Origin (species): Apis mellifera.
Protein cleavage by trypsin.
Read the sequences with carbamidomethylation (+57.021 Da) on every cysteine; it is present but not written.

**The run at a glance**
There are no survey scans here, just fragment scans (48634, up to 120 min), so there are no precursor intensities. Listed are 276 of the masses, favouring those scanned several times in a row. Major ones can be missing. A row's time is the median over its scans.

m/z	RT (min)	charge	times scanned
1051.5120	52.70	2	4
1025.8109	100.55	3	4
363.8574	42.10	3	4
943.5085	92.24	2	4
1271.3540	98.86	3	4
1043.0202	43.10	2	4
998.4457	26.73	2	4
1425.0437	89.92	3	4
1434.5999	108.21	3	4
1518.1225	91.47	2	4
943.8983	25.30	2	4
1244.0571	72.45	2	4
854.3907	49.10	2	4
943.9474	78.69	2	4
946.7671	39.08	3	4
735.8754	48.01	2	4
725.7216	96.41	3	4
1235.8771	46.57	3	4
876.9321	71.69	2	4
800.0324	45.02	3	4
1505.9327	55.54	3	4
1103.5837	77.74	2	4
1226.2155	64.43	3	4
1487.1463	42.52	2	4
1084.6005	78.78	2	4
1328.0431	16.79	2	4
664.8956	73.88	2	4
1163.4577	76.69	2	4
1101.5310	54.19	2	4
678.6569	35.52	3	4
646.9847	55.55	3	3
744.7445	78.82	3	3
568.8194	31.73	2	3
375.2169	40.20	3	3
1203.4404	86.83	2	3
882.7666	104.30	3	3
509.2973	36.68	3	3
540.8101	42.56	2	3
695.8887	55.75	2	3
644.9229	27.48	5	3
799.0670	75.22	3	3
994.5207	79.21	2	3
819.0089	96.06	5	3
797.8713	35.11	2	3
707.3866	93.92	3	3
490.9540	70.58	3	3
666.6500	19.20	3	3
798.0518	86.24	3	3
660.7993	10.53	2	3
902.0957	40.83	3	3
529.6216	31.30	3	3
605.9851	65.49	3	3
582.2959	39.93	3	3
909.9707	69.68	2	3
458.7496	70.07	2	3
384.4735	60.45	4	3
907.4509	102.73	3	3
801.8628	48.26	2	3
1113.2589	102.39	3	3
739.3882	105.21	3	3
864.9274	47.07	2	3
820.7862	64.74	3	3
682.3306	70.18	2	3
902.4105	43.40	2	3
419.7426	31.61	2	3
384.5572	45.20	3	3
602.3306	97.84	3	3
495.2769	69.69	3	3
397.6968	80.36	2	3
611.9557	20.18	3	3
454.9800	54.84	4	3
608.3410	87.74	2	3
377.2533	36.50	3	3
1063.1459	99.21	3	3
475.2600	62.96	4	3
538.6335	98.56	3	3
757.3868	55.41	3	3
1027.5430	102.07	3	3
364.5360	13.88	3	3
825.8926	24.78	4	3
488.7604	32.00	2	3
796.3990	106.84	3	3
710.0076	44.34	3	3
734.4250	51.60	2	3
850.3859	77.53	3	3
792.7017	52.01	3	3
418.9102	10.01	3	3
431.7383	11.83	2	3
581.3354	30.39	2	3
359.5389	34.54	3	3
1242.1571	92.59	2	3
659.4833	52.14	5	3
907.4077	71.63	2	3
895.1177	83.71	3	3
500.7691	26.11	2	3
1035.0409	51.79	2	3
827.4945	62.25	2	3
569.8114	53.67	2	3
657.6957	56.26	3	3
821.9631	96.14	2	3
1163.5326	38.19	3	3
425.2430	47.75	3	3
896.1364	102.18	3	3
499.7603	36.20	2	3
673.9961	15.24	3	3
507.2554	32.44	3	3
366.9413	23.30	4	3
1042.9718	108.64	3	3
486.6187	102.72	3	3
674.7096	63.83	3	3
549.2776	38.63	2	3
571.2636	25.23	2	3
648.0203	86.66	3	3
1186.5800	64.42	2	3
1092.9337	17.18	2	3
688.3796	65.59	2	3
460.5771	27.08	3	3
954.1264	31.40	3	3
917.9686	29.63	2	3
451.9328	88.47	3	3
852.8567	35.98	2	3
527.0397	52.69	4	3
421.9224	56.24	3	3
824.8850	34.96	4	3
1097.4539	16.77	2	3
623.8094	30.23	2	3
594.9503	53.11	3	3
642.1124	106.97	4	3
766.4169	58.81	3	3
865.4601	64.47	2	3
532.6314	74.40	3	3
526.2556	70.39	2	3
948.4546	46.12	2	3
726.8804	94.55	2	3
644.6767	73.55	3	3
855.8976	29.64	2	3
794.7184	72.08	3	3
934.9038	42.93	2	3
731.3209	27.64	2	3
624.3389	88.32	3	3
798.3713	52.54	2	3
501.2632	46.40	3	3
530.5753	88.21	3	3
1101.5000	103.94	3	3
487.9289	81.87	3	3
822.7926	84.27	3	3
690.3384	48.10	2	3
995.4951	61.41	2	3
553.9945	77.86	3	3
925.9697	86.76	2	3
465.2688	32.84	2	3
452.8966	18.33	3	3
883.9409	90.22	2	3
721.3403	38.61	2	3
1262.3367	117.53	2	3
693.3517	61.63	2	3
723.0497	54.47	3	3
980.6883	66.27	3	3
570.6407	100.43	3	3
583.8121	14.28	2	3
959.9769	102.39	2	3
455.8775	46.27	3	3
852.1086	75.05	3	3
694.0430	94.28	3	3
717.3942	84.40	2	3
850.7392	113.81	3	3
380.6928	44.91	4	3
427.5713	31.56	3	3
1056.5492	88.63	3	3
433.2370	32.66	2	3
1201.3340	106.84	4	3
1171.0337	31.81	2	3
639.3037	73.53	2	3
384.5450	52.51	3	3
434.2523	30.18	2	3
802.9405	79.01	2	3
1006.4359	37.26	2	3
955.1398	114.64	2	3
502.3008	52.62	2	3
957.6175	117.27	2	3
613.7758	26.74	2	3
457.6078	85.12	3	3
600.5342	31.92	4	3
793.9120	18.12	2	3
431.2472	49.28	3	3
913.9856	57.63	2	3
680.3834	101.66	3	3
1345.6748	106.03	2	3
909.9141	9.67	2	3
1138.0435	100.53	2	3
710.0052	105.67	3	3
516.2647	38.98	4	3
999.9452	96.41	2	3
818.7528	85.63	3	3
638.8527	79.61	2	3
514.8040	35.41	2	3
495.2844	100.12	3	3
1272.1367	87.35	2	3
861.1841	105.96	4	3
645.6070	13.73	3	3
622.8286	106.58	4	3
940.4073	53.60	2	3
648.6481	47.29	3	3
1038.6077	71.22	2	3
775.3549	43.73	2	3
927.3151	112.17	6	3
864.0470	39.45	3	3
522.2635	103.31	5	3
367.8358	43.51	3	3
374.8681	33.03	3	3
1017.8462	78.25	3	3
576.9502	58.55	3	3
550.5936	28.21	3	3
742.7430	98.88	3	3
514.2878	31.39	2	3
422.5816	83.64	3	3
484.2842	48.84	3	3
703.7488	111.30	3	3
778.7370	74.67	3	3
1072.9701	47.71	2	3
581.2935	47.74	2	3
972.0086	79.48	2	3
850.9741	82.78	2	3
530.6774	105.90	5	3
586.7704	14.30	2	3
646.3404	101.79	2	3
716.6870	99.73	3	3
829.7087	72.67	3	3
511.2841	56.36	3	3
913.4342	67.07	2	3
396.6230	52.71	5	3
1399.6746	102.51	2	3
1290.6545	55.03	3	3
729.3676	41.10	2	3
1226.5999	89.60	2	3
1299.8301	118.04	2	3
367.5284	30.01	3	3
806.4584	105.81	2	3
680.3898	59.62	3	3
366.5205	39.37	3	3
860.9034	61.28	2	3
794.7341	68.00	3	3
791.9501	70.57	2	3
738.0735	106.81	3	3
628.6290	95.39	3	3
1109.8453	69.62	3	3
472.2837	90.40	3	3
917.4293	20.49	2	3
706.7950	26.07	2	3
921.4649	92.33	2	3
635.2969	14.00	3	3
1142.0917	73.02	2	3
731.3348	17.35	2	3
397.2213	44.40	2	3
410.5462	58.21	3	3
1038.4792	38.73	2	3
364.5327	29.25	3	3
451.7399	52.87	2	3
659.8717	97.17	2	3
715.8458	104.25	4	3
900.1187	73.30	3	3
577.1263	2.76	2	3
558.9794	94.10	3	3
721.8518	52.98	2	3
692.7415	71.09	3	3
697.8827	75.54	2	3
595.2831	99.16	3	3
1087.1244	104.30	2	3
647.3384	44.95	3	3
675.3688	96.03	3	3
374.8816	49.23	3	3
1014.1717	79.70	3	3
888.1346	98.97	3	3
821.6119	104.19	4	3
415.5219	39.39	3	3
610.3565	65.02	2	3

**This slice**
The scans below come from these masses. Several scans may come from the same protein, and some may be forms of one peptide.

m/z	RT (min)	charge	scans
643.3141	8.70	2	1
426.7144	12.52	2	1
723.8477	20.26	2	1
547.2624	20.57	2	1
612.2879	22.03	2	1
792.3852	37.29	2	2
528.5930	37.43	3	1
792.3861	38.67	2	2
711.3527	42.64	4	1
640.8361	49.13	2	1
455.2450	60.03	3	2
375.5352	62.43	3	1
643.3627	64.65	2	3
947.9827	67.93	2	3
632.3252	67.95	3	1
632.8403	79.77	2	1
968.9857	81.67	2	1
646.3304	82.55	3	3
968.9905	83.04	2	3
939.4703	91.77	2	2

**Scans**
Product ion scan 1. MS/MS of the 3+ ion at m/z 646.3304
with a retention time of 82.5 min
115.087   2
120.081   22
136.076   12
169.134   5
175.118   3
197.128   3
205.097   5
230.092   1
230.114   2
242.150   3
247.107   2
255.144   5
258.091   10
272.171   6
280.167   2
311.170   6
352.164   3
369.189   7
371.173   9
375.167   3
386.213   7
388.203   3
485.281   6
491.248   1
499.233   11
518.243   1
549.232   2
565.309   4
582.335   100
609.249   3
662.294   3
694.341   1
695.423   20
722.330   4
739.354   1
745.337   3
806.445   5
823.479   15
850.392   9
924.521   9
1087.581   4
Candidate: FGFPCLQYTQLPVNPR, very high
Protein: Carboxylic ester hydrolase (Jhe, Q76LA5)
Annotation: 120.081 imm F, 136.076 imm Y, 169.134 int PV-CO, 175.118 y1+, 197.128 int PV, 205.097 b2+, 230.114 int TQ, 242.150 int LQ, 255.144 y2-NH3+, 258.091 int PC, 272.171 y2+, 311.170 int PVN, 352.164 b3+, 369.189 y3-NH3+, 371.173 int PCL, 386.213 y3+, 485.281 y4+, 499.233 int PCLQ, 518.243 int FPCL, 565.309 y5-NH3+, 582.335 y5+, 609.249 b5+, 662.294 int PCLQY, 695.423 y6+, 722.330 b6+, 806.445 y7-NH3+, 823.479 y7+, 850.392 b7+, 924.521 y8+, 1087.581 y9+

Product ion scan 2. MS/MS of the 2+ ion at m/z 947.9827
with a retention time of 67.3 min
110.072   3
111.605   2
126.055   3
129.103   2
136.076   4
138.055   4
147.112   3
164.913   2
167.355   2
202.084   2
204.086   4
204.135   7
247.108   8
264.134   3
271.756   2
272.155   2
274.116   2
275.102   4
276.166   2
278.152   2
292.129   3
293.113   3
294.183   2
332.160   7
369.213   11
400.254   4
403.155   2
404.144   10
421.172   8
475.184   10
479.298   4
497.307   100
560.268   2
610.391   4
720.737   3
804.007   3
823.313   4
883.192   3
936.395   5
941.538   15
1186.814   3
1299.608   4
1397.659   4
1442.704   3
Candidate: QYEAYEGIPYALPPVGK, very high
Protein: Carboxylic ester hydrolase (Jhe, Q76LA5)
Annotation: 129.103 y1-H2O+, 136.076 imm Y, 147.112 y1+, 204.135 y2+, 264.134 a2+, 274.116 b2-H2O+, 275.102 b2-NH3+, 292.129 b2+, 293.113 int YE, 294.183 int PPV, 332.160 int PYA, 400.254 y4+, 403.155 b3-H2O+, 404.144 b3-NH3+, 421.172 b3+, 475.184 b4-NH3+, 497.307 y5+, 610.391 y6+, 941.538 y9+

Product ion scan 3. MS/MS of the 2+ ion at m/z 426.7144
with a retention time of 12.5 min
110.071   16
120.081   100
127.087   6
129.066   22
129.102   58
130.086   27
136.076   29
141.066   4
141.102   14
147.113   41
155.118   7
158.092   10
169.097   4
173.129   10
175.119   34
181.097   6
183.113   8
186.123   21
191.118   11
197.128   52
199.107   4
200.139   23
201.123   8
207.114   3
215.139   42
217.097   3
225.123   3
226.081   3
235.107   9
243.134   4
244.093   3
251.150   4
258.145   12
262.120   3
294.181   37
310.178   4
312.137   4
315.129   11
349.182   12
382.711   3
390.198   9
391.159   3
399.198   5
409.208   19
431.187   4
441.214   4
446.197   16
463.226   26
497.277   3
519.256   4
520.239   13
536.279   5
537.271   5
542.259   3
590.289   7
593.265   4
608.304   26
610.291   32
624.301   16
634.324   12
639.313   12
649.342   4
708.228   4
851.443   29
Candidate: ELFNSSR, high
Protein: Uncharacterized protein LOC724536 (724536, A0A7M7LIA9)
Annotation: 120.081 imm F, 158.092 y1-NH3+, 175.119 y1+, 215.139 a2+, 225.123 b2-H2O+, 243.134 b2+, 349.182 y3+, 390.198 b3+, 446.197 y4-NH3+, 463.226 y4+, 593.265 y5-NH3+, 610.291 y5+

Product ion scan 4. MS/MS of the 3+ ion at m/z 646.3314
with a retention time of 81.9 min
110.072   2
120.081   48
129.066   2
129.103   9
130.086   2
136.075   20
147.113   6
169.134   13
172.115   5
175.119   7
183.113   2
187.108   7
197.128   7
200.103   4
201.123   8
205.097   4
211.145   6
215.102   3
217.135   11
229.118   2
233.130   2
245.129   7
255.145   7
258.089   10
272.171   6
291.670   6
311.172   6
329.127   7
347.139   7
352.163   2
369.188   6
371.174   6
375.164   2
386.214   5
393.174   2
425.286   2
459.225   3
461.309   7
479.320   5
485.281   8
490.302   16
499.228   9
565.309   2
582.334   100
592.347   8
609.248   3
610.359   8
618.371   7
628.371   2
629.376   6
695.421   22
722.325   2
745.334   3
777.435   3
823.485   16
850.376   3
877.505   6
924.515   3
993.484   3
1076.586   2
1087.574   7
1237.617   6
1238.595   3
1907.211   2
The same precursor as scan 1. Shared peaks include scan 1's y2+, y3+, y4+, y5+, y6+, y7+, y8+ and y9+.
Candidate: FGFPCLQYTQLPVNPR, very high
Protein: Carboxylic ester hydrolase (Jhe, Q76LA5)
Annotation: 120.081 imm F, 136.075 imm Y, 169.134 int PV-CO, 175.119 y1+, 197.128 int PV, 205.097 b2+, 211.145 int LP, 245.129 int FP, 255.145 y2-NH3+, 258.089 int PC, 272.171 y2+, 291.670 y5++, 311.172 int PVN, 352.163 b3+, 369.188 y3-NH3+, 371.174 int PCL, 375.164 int QYT-H2O, 386.214 y3+, 393.174 int QYT, 485.281 y4+, 499.228 int PCLQ, 565.309 y5-NH3+, 582.334 y5+, 609.248 b5+, 695.421 y6+, 722.325 b6+, 823.485 y7+, 850.376 b7+, 924.515 y8+, 1087.574 y9+

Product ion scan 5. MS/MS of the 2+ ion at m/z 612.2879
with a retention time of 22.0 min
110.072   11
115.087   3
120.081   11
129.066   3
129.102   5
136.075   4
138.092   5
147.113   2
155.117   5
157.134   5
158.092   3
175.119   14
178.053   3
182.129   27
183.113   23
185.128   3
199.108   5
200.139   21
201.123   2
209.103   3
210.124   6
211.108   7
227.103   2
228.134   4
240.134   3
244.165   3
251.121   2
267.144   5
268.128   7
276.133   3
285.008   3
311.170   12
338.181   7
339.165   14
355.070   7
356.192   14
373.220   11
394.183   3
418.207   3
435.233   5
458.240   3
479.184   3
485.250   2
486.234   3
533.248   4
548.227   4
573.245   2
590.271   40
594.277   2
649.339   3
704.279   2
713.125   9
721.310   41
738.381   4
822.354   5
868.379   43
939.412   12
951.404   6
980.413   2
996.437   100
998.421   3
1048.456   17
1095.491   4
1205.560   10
Candidate: QVGAFMGCPTR, very high
Protein: Carboxylic ester hydrolase (Jhe, Q76LA5)
Annotation: 120.081 imm F, 129.066 int GA, 158.092 y1-NH3+, 175.119 y1+, 199.108 int PT, 200.139 a2+, 210.124 b2-H2O+, 211.108 b2-NH3+, 228.134 b2+, 267.144 b3-H2O+, 268.128 b3-NH3+, 276.133 int GAF, 338.181 b4-H2O+, 339.165 b4-NH3+, 356.192 b4+, 373.220 y3+, 485.250 b5-H2O+, 486.234 b5-NH3+, 533.248 y4+, 573.245 y5-NH3+, 590.271 y5+, 704.279 y6-NH3+, 721.310 y6+, 868.379 y7+, 939.412 y8+, 996.437 y9+

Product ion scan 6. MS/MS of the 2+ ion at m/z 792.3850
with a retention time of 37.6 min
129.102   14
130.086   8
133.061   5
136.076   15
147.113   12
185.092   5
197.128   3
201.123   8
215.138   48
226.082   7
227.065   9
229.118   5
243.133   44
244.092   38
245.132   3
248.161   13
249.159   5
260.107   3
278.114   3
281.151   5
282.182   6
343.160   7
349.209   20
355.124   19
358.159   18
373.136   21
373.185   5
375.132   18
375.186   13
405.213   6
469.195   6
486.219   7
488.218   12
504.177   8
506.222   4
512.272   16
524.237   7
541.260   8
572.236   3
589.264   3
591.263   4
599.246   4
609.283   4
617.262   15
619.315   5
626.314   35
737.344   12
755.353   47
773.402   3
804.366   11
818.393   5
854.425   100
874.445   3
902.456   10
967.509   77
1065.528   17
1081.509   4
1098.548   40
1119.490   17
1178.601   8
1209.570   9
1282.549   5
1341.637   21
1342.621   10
Candidate: IEDQMIVENYTTK, very high
Protein: Uncharacterized protein LOC724536 (724536, A0A7M7LIA9)
Annotation: 129.102 y1-H2O+, 130.086 y1-NH3+, 136.076 imm Y, 147.113 y1+, 201.123 int VE-CO, 215.138 a2+, 229.118 int VE, 243.133 b2+, 244.092 int DQ, 245.132 int MI, 248.161 y2+, 260.107 int QM, 278.114 int NY, 343.160 int VEN, 349.209 y3+, 355.124 int EDQ-H2O, 358.159 b3+, 373.136 int EDQ, 375.132 int DQM, 469.195 b4-NH3+, 486.219 b4+, 488.218 int DQMI, 504.177 int EDQM, 506.222 int VENY, 512.272 y4+, 541.260 y9-NH3++, 589.264 a5+, 599.246 b5-H2O+, 609.283 y5-NH3+, 617.262 b5+, 626.314 y5+, 737.344 y6-H2O+, 755.353 y6+, 854.425 y7+, 967.509 y8+, 1098.548 y9+, 1209.570 y10-NH3+, 1341.637 y11+

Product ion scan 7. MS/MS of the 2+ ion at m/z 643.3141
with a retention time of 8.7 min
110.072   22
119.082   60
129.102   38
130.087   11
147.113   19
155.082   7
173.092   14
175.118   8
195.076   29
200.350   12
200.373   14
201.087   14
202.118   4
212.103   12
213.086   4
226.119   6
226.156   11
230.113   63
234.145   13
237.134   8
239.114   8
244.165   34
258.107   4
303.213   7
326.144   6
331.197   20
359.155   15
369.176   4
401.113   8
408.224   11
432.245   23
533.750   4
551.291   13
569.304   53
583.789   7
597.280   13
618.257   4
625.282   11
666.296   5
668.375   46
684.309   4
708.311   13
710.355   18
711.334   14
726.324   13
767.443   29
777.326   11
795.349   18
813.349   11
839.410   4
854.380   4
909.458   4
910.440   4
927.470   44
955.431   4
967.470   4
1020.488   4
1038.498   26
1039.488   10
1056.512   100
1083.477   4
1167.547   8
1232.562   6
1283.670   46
Candidate: unassigned

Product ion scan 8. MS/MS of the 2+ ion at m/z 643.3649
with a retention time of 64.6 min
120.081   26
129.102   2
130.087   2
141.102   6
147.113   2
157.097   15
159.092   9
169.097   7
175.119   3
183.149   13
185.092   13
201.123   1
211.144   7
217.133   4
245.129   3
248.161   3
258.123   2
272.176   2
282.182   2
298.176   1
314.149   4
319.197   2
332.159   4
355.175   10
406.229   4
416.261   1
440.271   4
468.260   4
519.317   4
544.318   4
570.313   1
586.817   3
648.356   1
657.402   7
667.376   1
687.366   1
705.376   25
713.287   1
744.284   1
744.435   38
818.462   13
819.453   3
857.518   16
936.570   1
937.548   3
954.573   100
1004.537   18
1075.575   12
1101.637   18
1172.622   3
Candidate: IPAWIGELSATK, high
Protein: Carboxylic ester hydrolase (Jhe, Q76LA5)
Annotation: 129.102 y1-H2O+, 130.087 y1-NH3+, 147.113 y1+, 159.092 imm W, 183.149 a2+, 211.144 b2+, 248.161 y2+, 282.182 b3+, 319.197 y3+, 355.175 int PAW, 406.229 y4+, 468.260 b4+, 519.317 y5+, 586.817 y11++, 648.356 y6+, 687.366 y7-H2O+, 705.376 y7+, 818.462 y8+, 1004.537 y9+, 1075.575 y10+, 1172.622 y11+

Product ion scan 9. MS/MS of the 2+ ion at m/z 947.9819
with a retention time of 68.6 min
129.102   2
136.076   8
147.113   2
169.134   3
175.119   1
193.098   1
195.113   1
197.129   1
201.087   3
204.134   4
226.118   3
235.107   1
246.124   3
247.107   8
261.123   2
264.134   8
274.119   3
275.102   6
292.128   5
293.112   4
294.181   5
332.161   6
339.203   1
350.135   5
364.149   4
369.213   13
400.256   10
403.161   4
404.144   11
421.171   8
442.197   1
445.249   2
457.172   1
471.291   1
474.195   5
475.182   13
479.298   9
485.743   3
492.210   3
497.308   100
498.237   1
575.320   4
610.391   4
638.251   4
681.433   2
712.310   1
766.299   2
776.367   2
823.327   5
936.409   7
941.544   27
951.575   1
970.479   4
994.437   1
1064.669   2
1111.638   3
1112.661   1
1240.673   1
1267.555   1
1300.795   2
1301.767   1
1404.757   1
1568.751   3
Same precursor as scan 2. Shared peaks include that scan's b2+, b3+, y1+, y2+, y4+, y5+, y6+ and y9+.
Candidate: QYEAYEGIPYALPPVGK, very high
Protein: Carboxylic ester hydrolase (Jhe, Q76LA5)
Annotation: 129.102 y1-H2O+, 136.076 imm Y, 147.113 y1+, 169.134 int PV-CO, 195.113 int PP, 197.129 int PV, 201.087 int EA, 204.134 y2+, 235.107 int AY, 261.123 int PY, 264.134 a2+, 274.119 b2-H2O+, 275.102 b2-NH3+, 292.128 b2+, 293.112 int YE, 294.181 int PPV, 332.161 int PYA, 350.135 int YEG, 364.149 int YEA, 400.256 y4+, 403.161 b3-H2O+, 404.144 b3-NH3+, 421.171 b3+, 474.195 b4-H2O+, 475.182 b4-NH3+, 492.210 b4+, 497.308 y5+, 610.391 y6+, 638.251 b5-NH3+, 681.433 y7+, 766.299 b6-H2O+, 823.327 b7-H2O+, 936.409 b8-H2O+, 941.544 y9+, 1111.638 y11+, 1267.555 b11-H2O+

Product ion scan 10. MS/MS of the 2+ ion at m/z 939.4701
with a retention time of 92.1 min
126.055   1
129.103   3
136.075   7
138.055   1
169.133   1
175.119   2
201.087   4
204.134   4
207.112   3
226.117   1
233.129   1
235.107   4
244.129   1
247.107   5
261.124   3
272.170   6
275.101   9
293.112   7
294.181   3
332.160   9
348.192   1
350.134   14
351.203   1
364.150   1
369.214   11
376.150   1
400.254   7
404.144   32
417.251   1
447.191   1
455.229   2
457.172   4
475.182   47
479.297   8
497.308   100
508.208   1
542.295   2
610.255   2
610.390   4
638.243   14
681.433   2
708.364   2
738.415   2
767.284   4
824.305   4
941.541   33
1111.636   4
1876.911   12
Against scan 9, this peptide measures about 17.02 Da lighter. Shared peaks include that scan's y2+, y4+, y5+, y6+, y7+, y9+ and y11+. Moved by the same mass: that scan's b2+ to 275.101, b3+ to 404.144, b4+ to 475.182.
Candidate: (-17.03)-QYEAYEGIPYALPPVGK, very high
Protein: Carboxylic ester hydrolase (Jhe, Q76LA5)
Annotation: 129.103 y1-H2O+, 136.075 imm Y, 201.087 int EA, 204.134 y2+, 207.112 int AY-CO, 233.129 int PY-CO, 235.107 int AY, 247.107 a2+, 261.124 int PY, 275.101 b2+, 293.112 int YE, 294.181 int PPV, 332.160 int PYA, 348.192 int YAL, 350.134 int YEG, 351.203 int PPVG, 364.150 int YEA, 376.150 a3+, 400.254 y4+, 404.144 b3+, 457.172 b4-H2O+, 475.182 b4+, 497.308 y5+, 542.295 int PYALP, 610.390 y6+, 638.243 b5+, 681.433 y7+, 767.284 b6+, 824.305 b7+, 941.541 y9+, 1111.636 y11+

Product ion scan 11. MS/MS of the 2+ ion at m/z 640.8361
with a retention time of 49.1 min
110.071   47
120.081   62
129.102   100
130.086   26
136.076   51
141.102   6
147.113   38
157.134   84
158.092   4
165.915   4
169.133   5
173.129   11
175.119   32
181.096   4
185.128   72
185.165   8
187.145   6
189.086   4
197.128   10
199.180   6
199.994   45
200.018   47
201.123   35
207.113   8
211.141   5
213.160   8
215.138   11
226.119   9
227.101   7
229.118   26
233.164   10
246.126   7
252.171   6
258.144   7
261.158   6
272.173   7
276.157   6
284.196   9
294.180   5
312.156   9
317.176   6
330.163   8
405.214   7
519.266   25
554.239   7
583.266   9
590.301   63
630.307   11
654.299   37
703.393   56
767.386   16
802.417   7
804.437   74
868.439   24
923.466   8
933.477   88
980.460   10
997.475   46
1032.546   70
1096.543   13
Candidate: AIVETLANFM(+15.99)R, very high
Protein: Carboxylic ester hydrolase (Jhe, Q76LA5)
Annotation: 120.081 imm F, 157.134 a2+, 158.092 y1-NH3+, 175.119 y1+, 185.128 b2+, 284.196 b3+, 519.266 y4-CH4SO+, 583.266 y4+, 590.301 y5-CH4SO+, 654.299 y5+, 703.393 y6-CH4SO+, 767.386 y6+, 804.437 y7-CH4SO+, 868.439 y7+, 933.477 y8-CH4SO+, 997.475 y8+, 1032.546 y9-CH4SO+, 1096.543 y9+

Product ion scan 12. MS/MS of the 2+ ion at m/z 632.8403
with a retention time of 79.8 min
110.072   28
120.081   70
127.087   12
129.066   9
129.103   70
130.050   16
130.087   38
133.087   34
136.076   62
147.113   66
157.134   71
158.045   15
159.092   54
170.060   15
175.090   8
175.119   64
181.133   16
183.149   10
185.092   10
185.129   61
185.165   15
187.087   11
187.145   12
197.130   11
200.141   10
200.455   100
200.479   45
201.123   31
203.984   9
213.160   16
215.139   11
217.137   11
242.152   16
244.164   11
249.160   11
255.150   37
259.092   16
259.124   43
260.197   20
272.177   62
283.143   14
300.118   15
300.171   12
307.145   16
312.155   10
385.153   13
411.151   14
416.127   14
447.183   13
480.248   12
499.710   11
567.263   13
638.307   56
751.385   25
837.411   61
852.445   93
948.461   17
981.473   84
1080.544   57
Against scan 11, this peptide measures about 15.99 Da lighter. Recurring here: scan 11's b2+ and y1+. Moved by the same mass: scan 11's y4+ to 567.263, y5+ to 638.307, y6+ to 751.385, y7+ to 852.445, y8+ to 981.473.
Candidate: AIVETLANFMR, very high
Protein: Carboxylic ester hydrolase (Jhe, Q76LA5)
Annotation: 120.081 imm F, 157.134 a2+, 175.119 y1+, 185.129 b2+, 567.263 y4+, 638.307 y5+, 751.385 y6+, 852.445 y7+, 981.473 y8+, 1080.544 y9+

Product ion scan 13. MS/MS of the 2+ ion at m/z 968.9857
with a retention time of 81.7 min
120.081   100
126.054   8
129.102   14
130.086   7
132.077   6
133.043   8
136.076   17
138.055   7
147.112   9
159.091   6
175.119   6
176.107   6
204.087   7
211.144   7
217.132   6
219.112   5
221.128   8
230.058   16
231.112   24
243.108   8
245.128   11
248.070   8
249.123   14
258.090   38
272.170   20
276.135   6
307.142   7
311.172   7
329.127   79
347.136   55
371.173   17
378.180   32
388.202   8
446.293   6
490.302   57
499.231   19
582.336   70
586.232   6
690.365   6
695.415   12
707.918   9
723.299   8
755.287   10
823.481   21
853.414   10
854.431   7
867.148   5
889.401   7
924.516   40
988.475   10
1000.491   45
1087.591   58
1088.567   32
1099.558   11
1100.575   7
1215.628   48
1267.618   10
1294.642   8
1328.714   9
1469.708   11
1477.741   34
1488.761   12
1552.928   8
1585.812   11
Same neutral mass as scan 1, at another charge. The peaks in common include scan 1's y1+, y2+, y5+, y6+, y7+, y8+ and y9+.
Candidate: FGFPCLQYTQLPVNPR, high
Protein: Carboxylic ester hydrolase (Jhe, Q76LA5)
Annotation: 120.081 imm F, 133.043 imm C(cam), 136.076 imm Y, 175.119 y1+, 272.170 y2+, 311.172 int PVN, 371.173 int PCL, 499.231 int PCLQ, 582.336 y5+, 695.415 y6+, 823.481 y7+, 924.516 y8+, 1087.591 y9+, 1215.628 y10+, 1328.714 y11+, 1488.761 y12+, 1585.812 y13+

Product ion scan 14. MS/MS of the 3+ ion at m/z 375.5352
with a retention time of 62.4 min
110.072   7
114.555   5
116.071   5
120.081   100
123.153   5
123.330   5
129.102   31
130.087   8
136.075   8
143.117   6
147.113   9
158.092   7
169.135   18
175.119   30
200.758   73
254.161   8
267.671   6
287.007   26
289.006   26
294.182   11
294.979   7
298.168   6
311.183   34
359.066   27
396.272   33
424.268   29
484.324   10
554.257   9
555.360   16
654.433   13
Candidate: RPGIFEMFK, very high
Protein: Uncharacterized protein LOC724536 (724536, A0A7M7LIA9)
Annotation: 120.081 imm F, 129.102 y1-H2O+, 130.087 y1-NH3+, 147.113 y1+, 254.161 b2+, 294.182 y2+, 311.183 b3+, 396.272 a4+, 424.268 b4+

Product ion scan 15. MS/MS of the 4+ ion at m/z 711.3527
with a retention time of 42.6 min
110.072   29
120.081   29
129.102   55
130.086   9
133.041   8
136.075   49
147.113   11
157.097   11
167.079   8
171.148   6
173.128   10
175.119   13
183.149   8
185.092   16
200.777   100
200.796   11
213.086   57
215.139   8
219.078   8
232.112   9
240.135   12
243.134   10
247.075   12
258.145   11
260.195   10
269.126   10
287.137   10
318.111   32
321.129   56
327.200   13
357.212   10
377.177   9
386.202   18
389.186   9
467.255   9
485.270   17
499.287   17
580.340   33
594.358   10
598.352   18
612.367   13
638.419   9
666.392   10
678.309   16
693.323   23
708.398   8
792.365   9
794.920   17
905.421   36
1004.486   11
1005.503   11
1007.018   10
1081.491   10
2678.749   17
Candidate: not identified

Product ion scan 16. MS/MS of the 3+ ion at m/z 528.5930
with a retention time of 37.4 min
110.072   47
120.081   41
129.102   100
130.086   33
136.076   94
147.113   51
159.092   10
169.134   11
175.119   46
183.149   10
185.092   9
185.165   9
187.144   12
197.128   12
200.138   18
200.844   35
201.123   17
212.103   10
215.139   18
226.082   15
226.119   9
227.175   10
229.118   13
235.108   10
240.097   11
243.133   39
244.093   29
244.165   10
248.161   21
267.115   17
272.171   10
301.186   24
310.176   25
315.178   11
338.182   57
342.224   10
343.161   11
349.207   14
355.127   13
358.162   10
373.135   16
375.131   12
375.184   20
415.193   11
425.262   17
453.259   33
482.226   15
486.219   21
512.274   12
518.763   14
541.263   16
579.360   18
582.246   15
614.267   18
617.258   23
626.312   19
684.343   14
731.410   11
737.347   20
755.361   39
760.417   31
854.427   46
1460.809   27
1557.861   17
Same neutral mass as scan 6, at another charge and at about the same time. Shared peaks include scan 6's b5+, y1+, y2+, y3+, y4+, y5+, y6+ and y7+.
Candidate: IEDQMIVENYTTK, very high
Protein: Uncharacterized protein LOC724536 (724536, A0A7M7LIA9)
Annotation: 129.102 y1-H2O+, 130.086 y1-NH3+, 136.076 imm Y, 147.113 y1+, 215.139 a2+, 243.133 b2+, 248.161 y2+, 343.161 int VEN, 349.207 y3+, 355.127 int EDQ-H2O, 358.162 b3+, 373.135 int EDQ, 375.131 int DQM, 486.219 b4+, 512.274 y4+, 541.263 y9-NH3++, 617.258 b5+, 626.312 y5+, 737.347 y6-H2O+, 755.361 y6+, 854.427 y7+

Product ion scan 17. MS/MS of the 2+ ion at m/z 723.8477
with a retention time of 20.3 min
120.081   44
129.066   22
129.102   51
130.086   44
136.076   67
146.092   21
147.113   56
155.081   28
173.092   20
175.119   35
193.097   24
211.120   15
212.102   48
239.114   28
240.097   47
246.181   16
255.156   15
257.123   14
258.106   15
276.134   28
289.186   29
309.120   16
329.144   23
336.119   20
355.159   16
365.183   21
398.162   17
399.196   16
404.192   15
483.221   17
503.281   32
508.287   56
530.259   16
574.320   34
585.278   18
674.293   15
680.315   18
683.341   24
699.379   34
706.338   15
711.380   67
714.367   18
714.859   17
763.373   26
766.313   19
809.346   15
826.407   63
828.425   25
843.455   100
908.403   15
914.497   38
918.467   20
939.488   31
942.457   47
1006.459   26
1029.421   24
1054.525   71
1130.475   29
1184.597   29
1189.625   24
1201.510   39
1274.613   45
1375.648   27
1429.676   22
Candidate: ATGYDLDHAGEAVK, very high
Protein: Uncharacterized protein LOC724536 (724536, A0A7M7LIA9)
Annotation: 129.102 y1-H2O+, 130.086 y1-NH3+, 136.076 imm Y, 147.113 y1+, 155.081 b2-H2O+, 173.092 b2+, 212.102 b3-H2O+, 240.097 int AGE-H2O, 246.181 y2+, 258.106 int AGE, 329.144 int AGEA, 336.119 int GYD, 503.281 y5+, 574.320 y6+, 711.380 y7+, 826.407 y8+, 939.488 y9+, 1054.525 y10+, 1130.475 b11+, 1201.510 b12+, 1375.648 y13+
Looks chimeric with: QQFQAPEQQTLK [z=2] - 257.123 b2+, 404.192 b3+, 843.455 y7+, 914.497 y8+, 1189.625 y10+

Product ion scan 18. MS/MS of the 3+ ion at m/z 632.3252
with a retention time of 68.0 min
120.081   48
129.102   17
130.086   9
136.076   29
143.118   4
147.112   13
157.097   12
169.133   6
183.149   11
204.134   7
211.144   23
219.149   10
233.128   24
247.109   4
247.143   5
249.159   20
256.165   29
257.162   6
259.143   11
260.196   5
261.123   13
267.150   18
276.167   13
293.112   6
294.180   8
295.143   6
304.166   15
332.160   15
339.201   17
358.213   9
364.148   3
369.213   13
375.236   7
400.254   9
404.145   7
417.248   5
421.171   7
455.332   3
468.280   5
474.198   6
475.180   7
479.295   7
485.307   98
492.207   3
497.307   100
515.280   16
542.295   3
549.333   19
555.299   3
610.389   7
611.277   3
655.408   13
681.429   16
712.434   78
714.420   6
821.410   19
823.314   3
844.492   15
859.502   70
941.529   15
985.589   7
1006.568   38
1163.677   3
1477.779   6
Same neutral mass as scan 2, in a different charge state. The peaks in common include that scan's b3+, y1+, y2+, y4+, y5+ and y6+.
Candidate: QYEAYEGIPYALPPVGK, very high
Protein: Carboxylic ester hydrolase (Jhe, Q76LA5)
Annotation: 129.102 y1-H2O+, 130.086 y1-NH3+, 136.076 imm Y, 147.112 y1+, 204.134 y2+, 249.159 y5++, 294.180 int PPV, 332.160 int PYA, 364.148 int YEA, 400.254 y4+, 404.145 b3-NH3+, 421.171 b3+, 474.198 b4-H2O+, 475.180 b4-NH3+, 492.207 b4+, 497.307 y5+, 542.295 int PYALP, 610.389 y6+, 681.429 y7+, 823.314 b7-H2O+, 844.492 y8+
Looks chimeric with: VGVFFGGLPIQK [z=2] - 157.097 b2+, 256.165 b3+, 485.307 y4+, 655.408 y6+, 712.434 y7+, 859.502 y8+, 1006.568 y9+

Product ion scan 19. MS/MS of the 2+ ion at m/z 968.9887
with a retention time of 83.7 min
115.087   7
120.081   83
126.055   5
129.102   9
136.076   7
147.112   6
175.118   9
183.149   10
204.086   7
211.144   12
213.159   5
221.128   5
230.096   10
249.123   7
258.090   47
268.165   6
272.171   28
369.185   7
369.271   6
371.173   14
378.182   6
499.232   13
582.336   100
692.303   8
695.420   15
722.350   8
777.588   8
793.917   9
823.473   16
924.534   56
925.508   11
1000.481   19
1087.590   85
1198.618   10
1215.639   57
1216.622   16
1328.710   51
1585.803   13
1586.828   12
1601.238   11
Same precursor as scan 13, but 2 min later. Recurring here: that scan's y5+, y6+, y7+, y8+, y9+, y10+, y11+ and y13+.
Candidate: FGFPCLQYTQLPVNPR, very high
Protein: Carboxylic ester hydrolase (Jhe, Q76LA5)
Annotation: 120.081 imm F, 136.076 imm Y, 175.118 y1+, 183.149 int LP-CO, 211.144 int LP, 230.096 int PC-CO, 258.090 int PC, 272.171 y2+, 369.185 y3-NH3+, 371.173 int PCL, 499.232 int PCLQ, 582.336 y5+, 695.420 y6+, 823.473 y7+, 924.534 y8+, 1087.590 y9+, 1198.618 y10-NH3+, 1215.639 y10+, 1328.710 y11+, 1585.803 y13+

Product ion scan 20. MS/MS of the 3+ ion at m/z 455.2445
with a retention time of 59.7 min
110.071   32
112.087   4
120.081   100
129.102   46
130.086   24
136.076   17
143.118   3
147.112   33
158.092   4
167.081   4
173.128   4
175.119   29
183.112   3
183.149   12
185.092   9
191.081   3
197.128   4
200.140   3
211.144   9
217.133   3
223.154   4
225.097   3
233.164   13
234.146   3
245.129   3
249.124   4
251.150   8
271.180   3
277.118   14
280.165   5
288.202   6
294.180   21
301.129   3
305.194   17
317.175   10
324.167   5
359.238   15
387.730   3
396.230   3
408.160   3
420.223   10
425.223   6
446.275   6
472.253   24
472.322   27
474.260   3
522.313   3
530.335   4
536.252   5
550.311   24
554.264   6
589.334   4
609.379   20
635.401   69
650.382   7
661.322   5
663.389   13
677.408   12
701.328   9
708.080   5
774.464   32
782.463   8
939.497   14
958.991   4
Relative to scan 14, the neutral mass is about 239.13 Da heavier. The peaks in common include that scan's y1+ and y2+. Shifted by that mass: scan 14's b3+ to 550.311 (b5+ here), b4+ to 663.389 (b6+ here).
Candidate: (-17.03)-QKRPGIFEMFK, very high
Protein: Uncharacterized protein LOC724536 (724536, A0A7M7LIA9)
Annotation: 112.087 imm R-NH3, 120.081 imm F, 129.102 y1-H2O+, 130.086 y1-NH3+, 147.112 y1+, 294.180 y2+, 396.230 b3+, 408.160 int FEM, 425.223 y3+, 522.313 a5+, 536.252 y4-H2O+, 550.311 b5+, 554.264 y4+, 635.401 a6+, 663.389 b6+, 701.328 y5+, 939.497 b8+

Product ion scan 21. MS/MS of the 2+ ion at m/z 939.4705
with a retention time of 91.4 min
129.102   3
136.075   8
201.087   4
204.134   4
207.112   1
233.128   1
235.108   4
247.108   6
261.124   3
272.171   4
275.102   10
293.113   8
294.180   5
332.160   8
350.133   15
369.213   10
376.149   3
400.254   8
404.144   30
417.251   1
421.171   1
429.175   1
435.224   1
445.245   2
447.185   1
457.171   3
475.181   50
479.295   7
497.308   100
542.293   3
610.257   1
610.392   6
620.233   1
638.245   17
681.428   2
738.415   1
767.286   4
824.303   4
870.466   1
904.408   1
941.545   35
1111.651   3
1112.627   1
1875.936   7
Same precursor as scan 10. Recurring here: scan 10's b7+, y2+, y4+, y5+, y6+, y7+, y9+ and y11+.
Candidate: (-17.03)-QYEAYEGIPYALPPVGK, very high
Protein: Carboxylic ester hydrolase (Jhe, Q76LA5)
Annotation: 129.102 y1-H2O+, 136.075 imm Y, 201.087 int EA, 204.134 y2+, 207.112 int AY-CO, 233.128 int PY-CO, 235.108 int AY, 247.108 a2+, 261.124 int PY, 275.102 b2+, 293.113 int YE, 294.180 int PPV, 332.160 int PYA, 350.133 int YEG, 376.149 a3+, 400.254 y4+, 404.144 b3+, 421.171 int AYEG, 445.245 int IPYA, 447.185 a4+, 457.171 b4-H2O+, 475.181 b4+, 497.308 y5+, 542.293 int PYALP, 610.392 y6+, 620.233 b5-H2O+, 638.245 b5+, 681.428 y7+, 767.286 b6+, 824.303 b7+, 941.545 y9+, 1111.651 y11+

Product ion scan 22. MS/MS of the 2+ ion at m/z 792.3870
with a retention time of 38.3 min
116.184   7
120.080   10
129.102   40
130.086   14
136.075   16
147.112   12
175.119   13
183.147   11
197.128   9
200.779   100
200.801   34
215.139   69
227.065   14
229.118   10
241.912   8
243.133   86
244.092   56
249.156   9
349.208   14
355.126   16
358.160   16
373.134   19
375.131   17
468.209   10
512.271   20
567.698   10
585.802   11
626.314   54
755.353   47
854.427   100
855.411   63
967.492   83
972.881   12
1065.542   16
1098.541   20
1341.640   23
The same neutral mass as scan 16, in a different charge state. Recurring here: that scan's b2+, b3+, y1+, y3+, y4+, y5+, y6+ and y7+.
Candidate: IEDQMIVENYTTK, very high
Protein: Uncharacterized protein LOC724536 (724536, A0A7M7LIA9)
Annotation: 129.102 y1-H2O+, 130.086 y1-NH3+, 136.075 imm Y, 147.112 y1+, 215.139 a2+, 229.118 int VE, 243.133 b2+, 244.092 int DQ, 349.208 y3+, 355.126 int EDQ-H2O, 358.160 b3+, 373.134 int EDQ, 375.131 int DQM, 468.209 b4-H2O+, 512.271 y4+, 626.314 y5+, 755.353 y6+, 854.427 y7+, 1098.541 y9+, 1341.640 y11+

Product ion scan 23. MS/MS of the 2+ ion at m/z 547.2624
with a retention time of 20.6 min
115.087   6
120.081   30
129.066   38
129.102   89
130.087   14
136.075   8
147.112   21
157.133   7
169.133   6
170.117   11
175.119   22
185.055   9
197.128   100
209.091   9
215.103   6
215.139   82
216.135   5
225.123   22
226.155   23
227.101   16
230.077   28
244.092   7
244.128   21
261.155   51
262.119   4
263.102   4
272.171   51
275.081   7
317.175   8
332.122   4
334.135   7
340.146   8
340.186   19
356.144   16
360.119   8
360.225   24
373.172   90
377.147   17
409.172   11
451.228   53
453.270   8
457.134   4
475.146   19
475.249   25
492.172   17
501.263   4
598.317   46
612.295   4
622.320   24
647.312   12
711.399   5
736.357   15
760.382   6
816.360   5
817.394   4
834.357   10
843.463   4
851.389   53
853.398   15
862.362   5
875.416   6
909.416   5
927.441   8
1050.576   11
Candidate: EIDNFDVNK, very high
Protein: Uncharacterized protein LOC724536 (724536, A0A7M7LIA9)
Annotation: 120.081 imm F, 129.102 y1-H2O+, 130.087 y1-NH3+, 147.112 y1+, 215.139 a2+, 225.123 b2-H2O+, 244.128 y2-NH3+, 261.155 y2+, 340.146 b3-H2O+, 360.225 y3+, 377.147 int DNF, 475.249 y4+, 492.172 int DNFD, 622.320 y5+, 736.357 y6+, 834.357 y7-NH3+, 851.389 y7+

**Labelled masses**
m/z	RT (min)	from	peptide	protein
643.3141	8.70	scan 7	no label	-
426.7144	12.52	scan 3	ELFNSSR	Uncharacterized protein LOC724536 (A0A7M7LIA9)
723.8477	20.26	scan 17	ATGYDLDHAGEAVK	Uncharacterized protein LOC724536 (A0A7M7LIA9)
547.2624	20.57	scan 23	EIDNFDVNK	Uncharacterized protein LOC724536 (A0A7M7LIA9)
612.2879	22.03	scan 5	QVGAFMGCPTR	Jhe
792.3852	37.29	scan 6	IEDQMIVENYTTK	Uncharacterized protein LOC724536 (A0A7M7LIA9)
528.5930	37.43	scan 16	IEDQMIVENYTTK	Uncharacterized protein LOC724536 (A0A7M7LIA9)
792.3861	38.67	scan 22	IEDQMIVENYTTK	Uncharacterized protein LOC724536 (A0A7M7LIA9)
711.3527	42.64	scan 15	no label	-
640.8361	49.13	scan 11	AIVETLANFM(+15.99)R	Jhe
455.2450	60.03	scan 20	(-17.03)-QKRPGIFEMFK	Uncharacterized protein LOC724536 (A0A7M7LIA9)
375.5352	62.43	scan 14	RPGIFEMFK	Uncharacterized protein LOC724536 (A0A7M7LIA9)
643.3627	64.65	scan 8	IPAWIGELSATK	Jhe
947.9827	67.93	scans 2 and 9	QYEAYEGIPYALPPVGK	Jhe
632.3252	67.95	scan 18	QYEAYEGIPYALPPVGK	Jhe
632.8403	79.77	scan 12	AIVETLANFMR	Jhe
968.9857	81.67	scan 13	FGFPCLQYTQLPVNPR	Jhe
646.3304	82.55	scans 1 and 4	FGFPCLQYTQLPVNPR	Jhe
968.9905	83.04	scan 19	FGFPCLQYTQLPVNPR	Jhe
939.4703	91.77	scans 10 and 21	(-17.03)-QYEAYEGIPYALPPVGK	Jhe

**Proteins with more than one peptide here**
- Scans 1, 2, 4, 5, 8, 9, 10, 11, 12, 13, 18, 19 and 21: 5 peptides of Carboxylic ester hydrolase (Jhe, Q76LA5). These scans cover residues 44-60, 69-96, 254-264 and 280-290 of its 567 residues.
- Scans 3, 6, 14, 16, 17, 20, 22 and 23: 6 peptides of Uncharacterized protein LOC724536 (724536, A0A7M7LIA9). These scans cover residues 22-34, 80-86, 158-171, 185-195 and 371-379 of its 410 residues.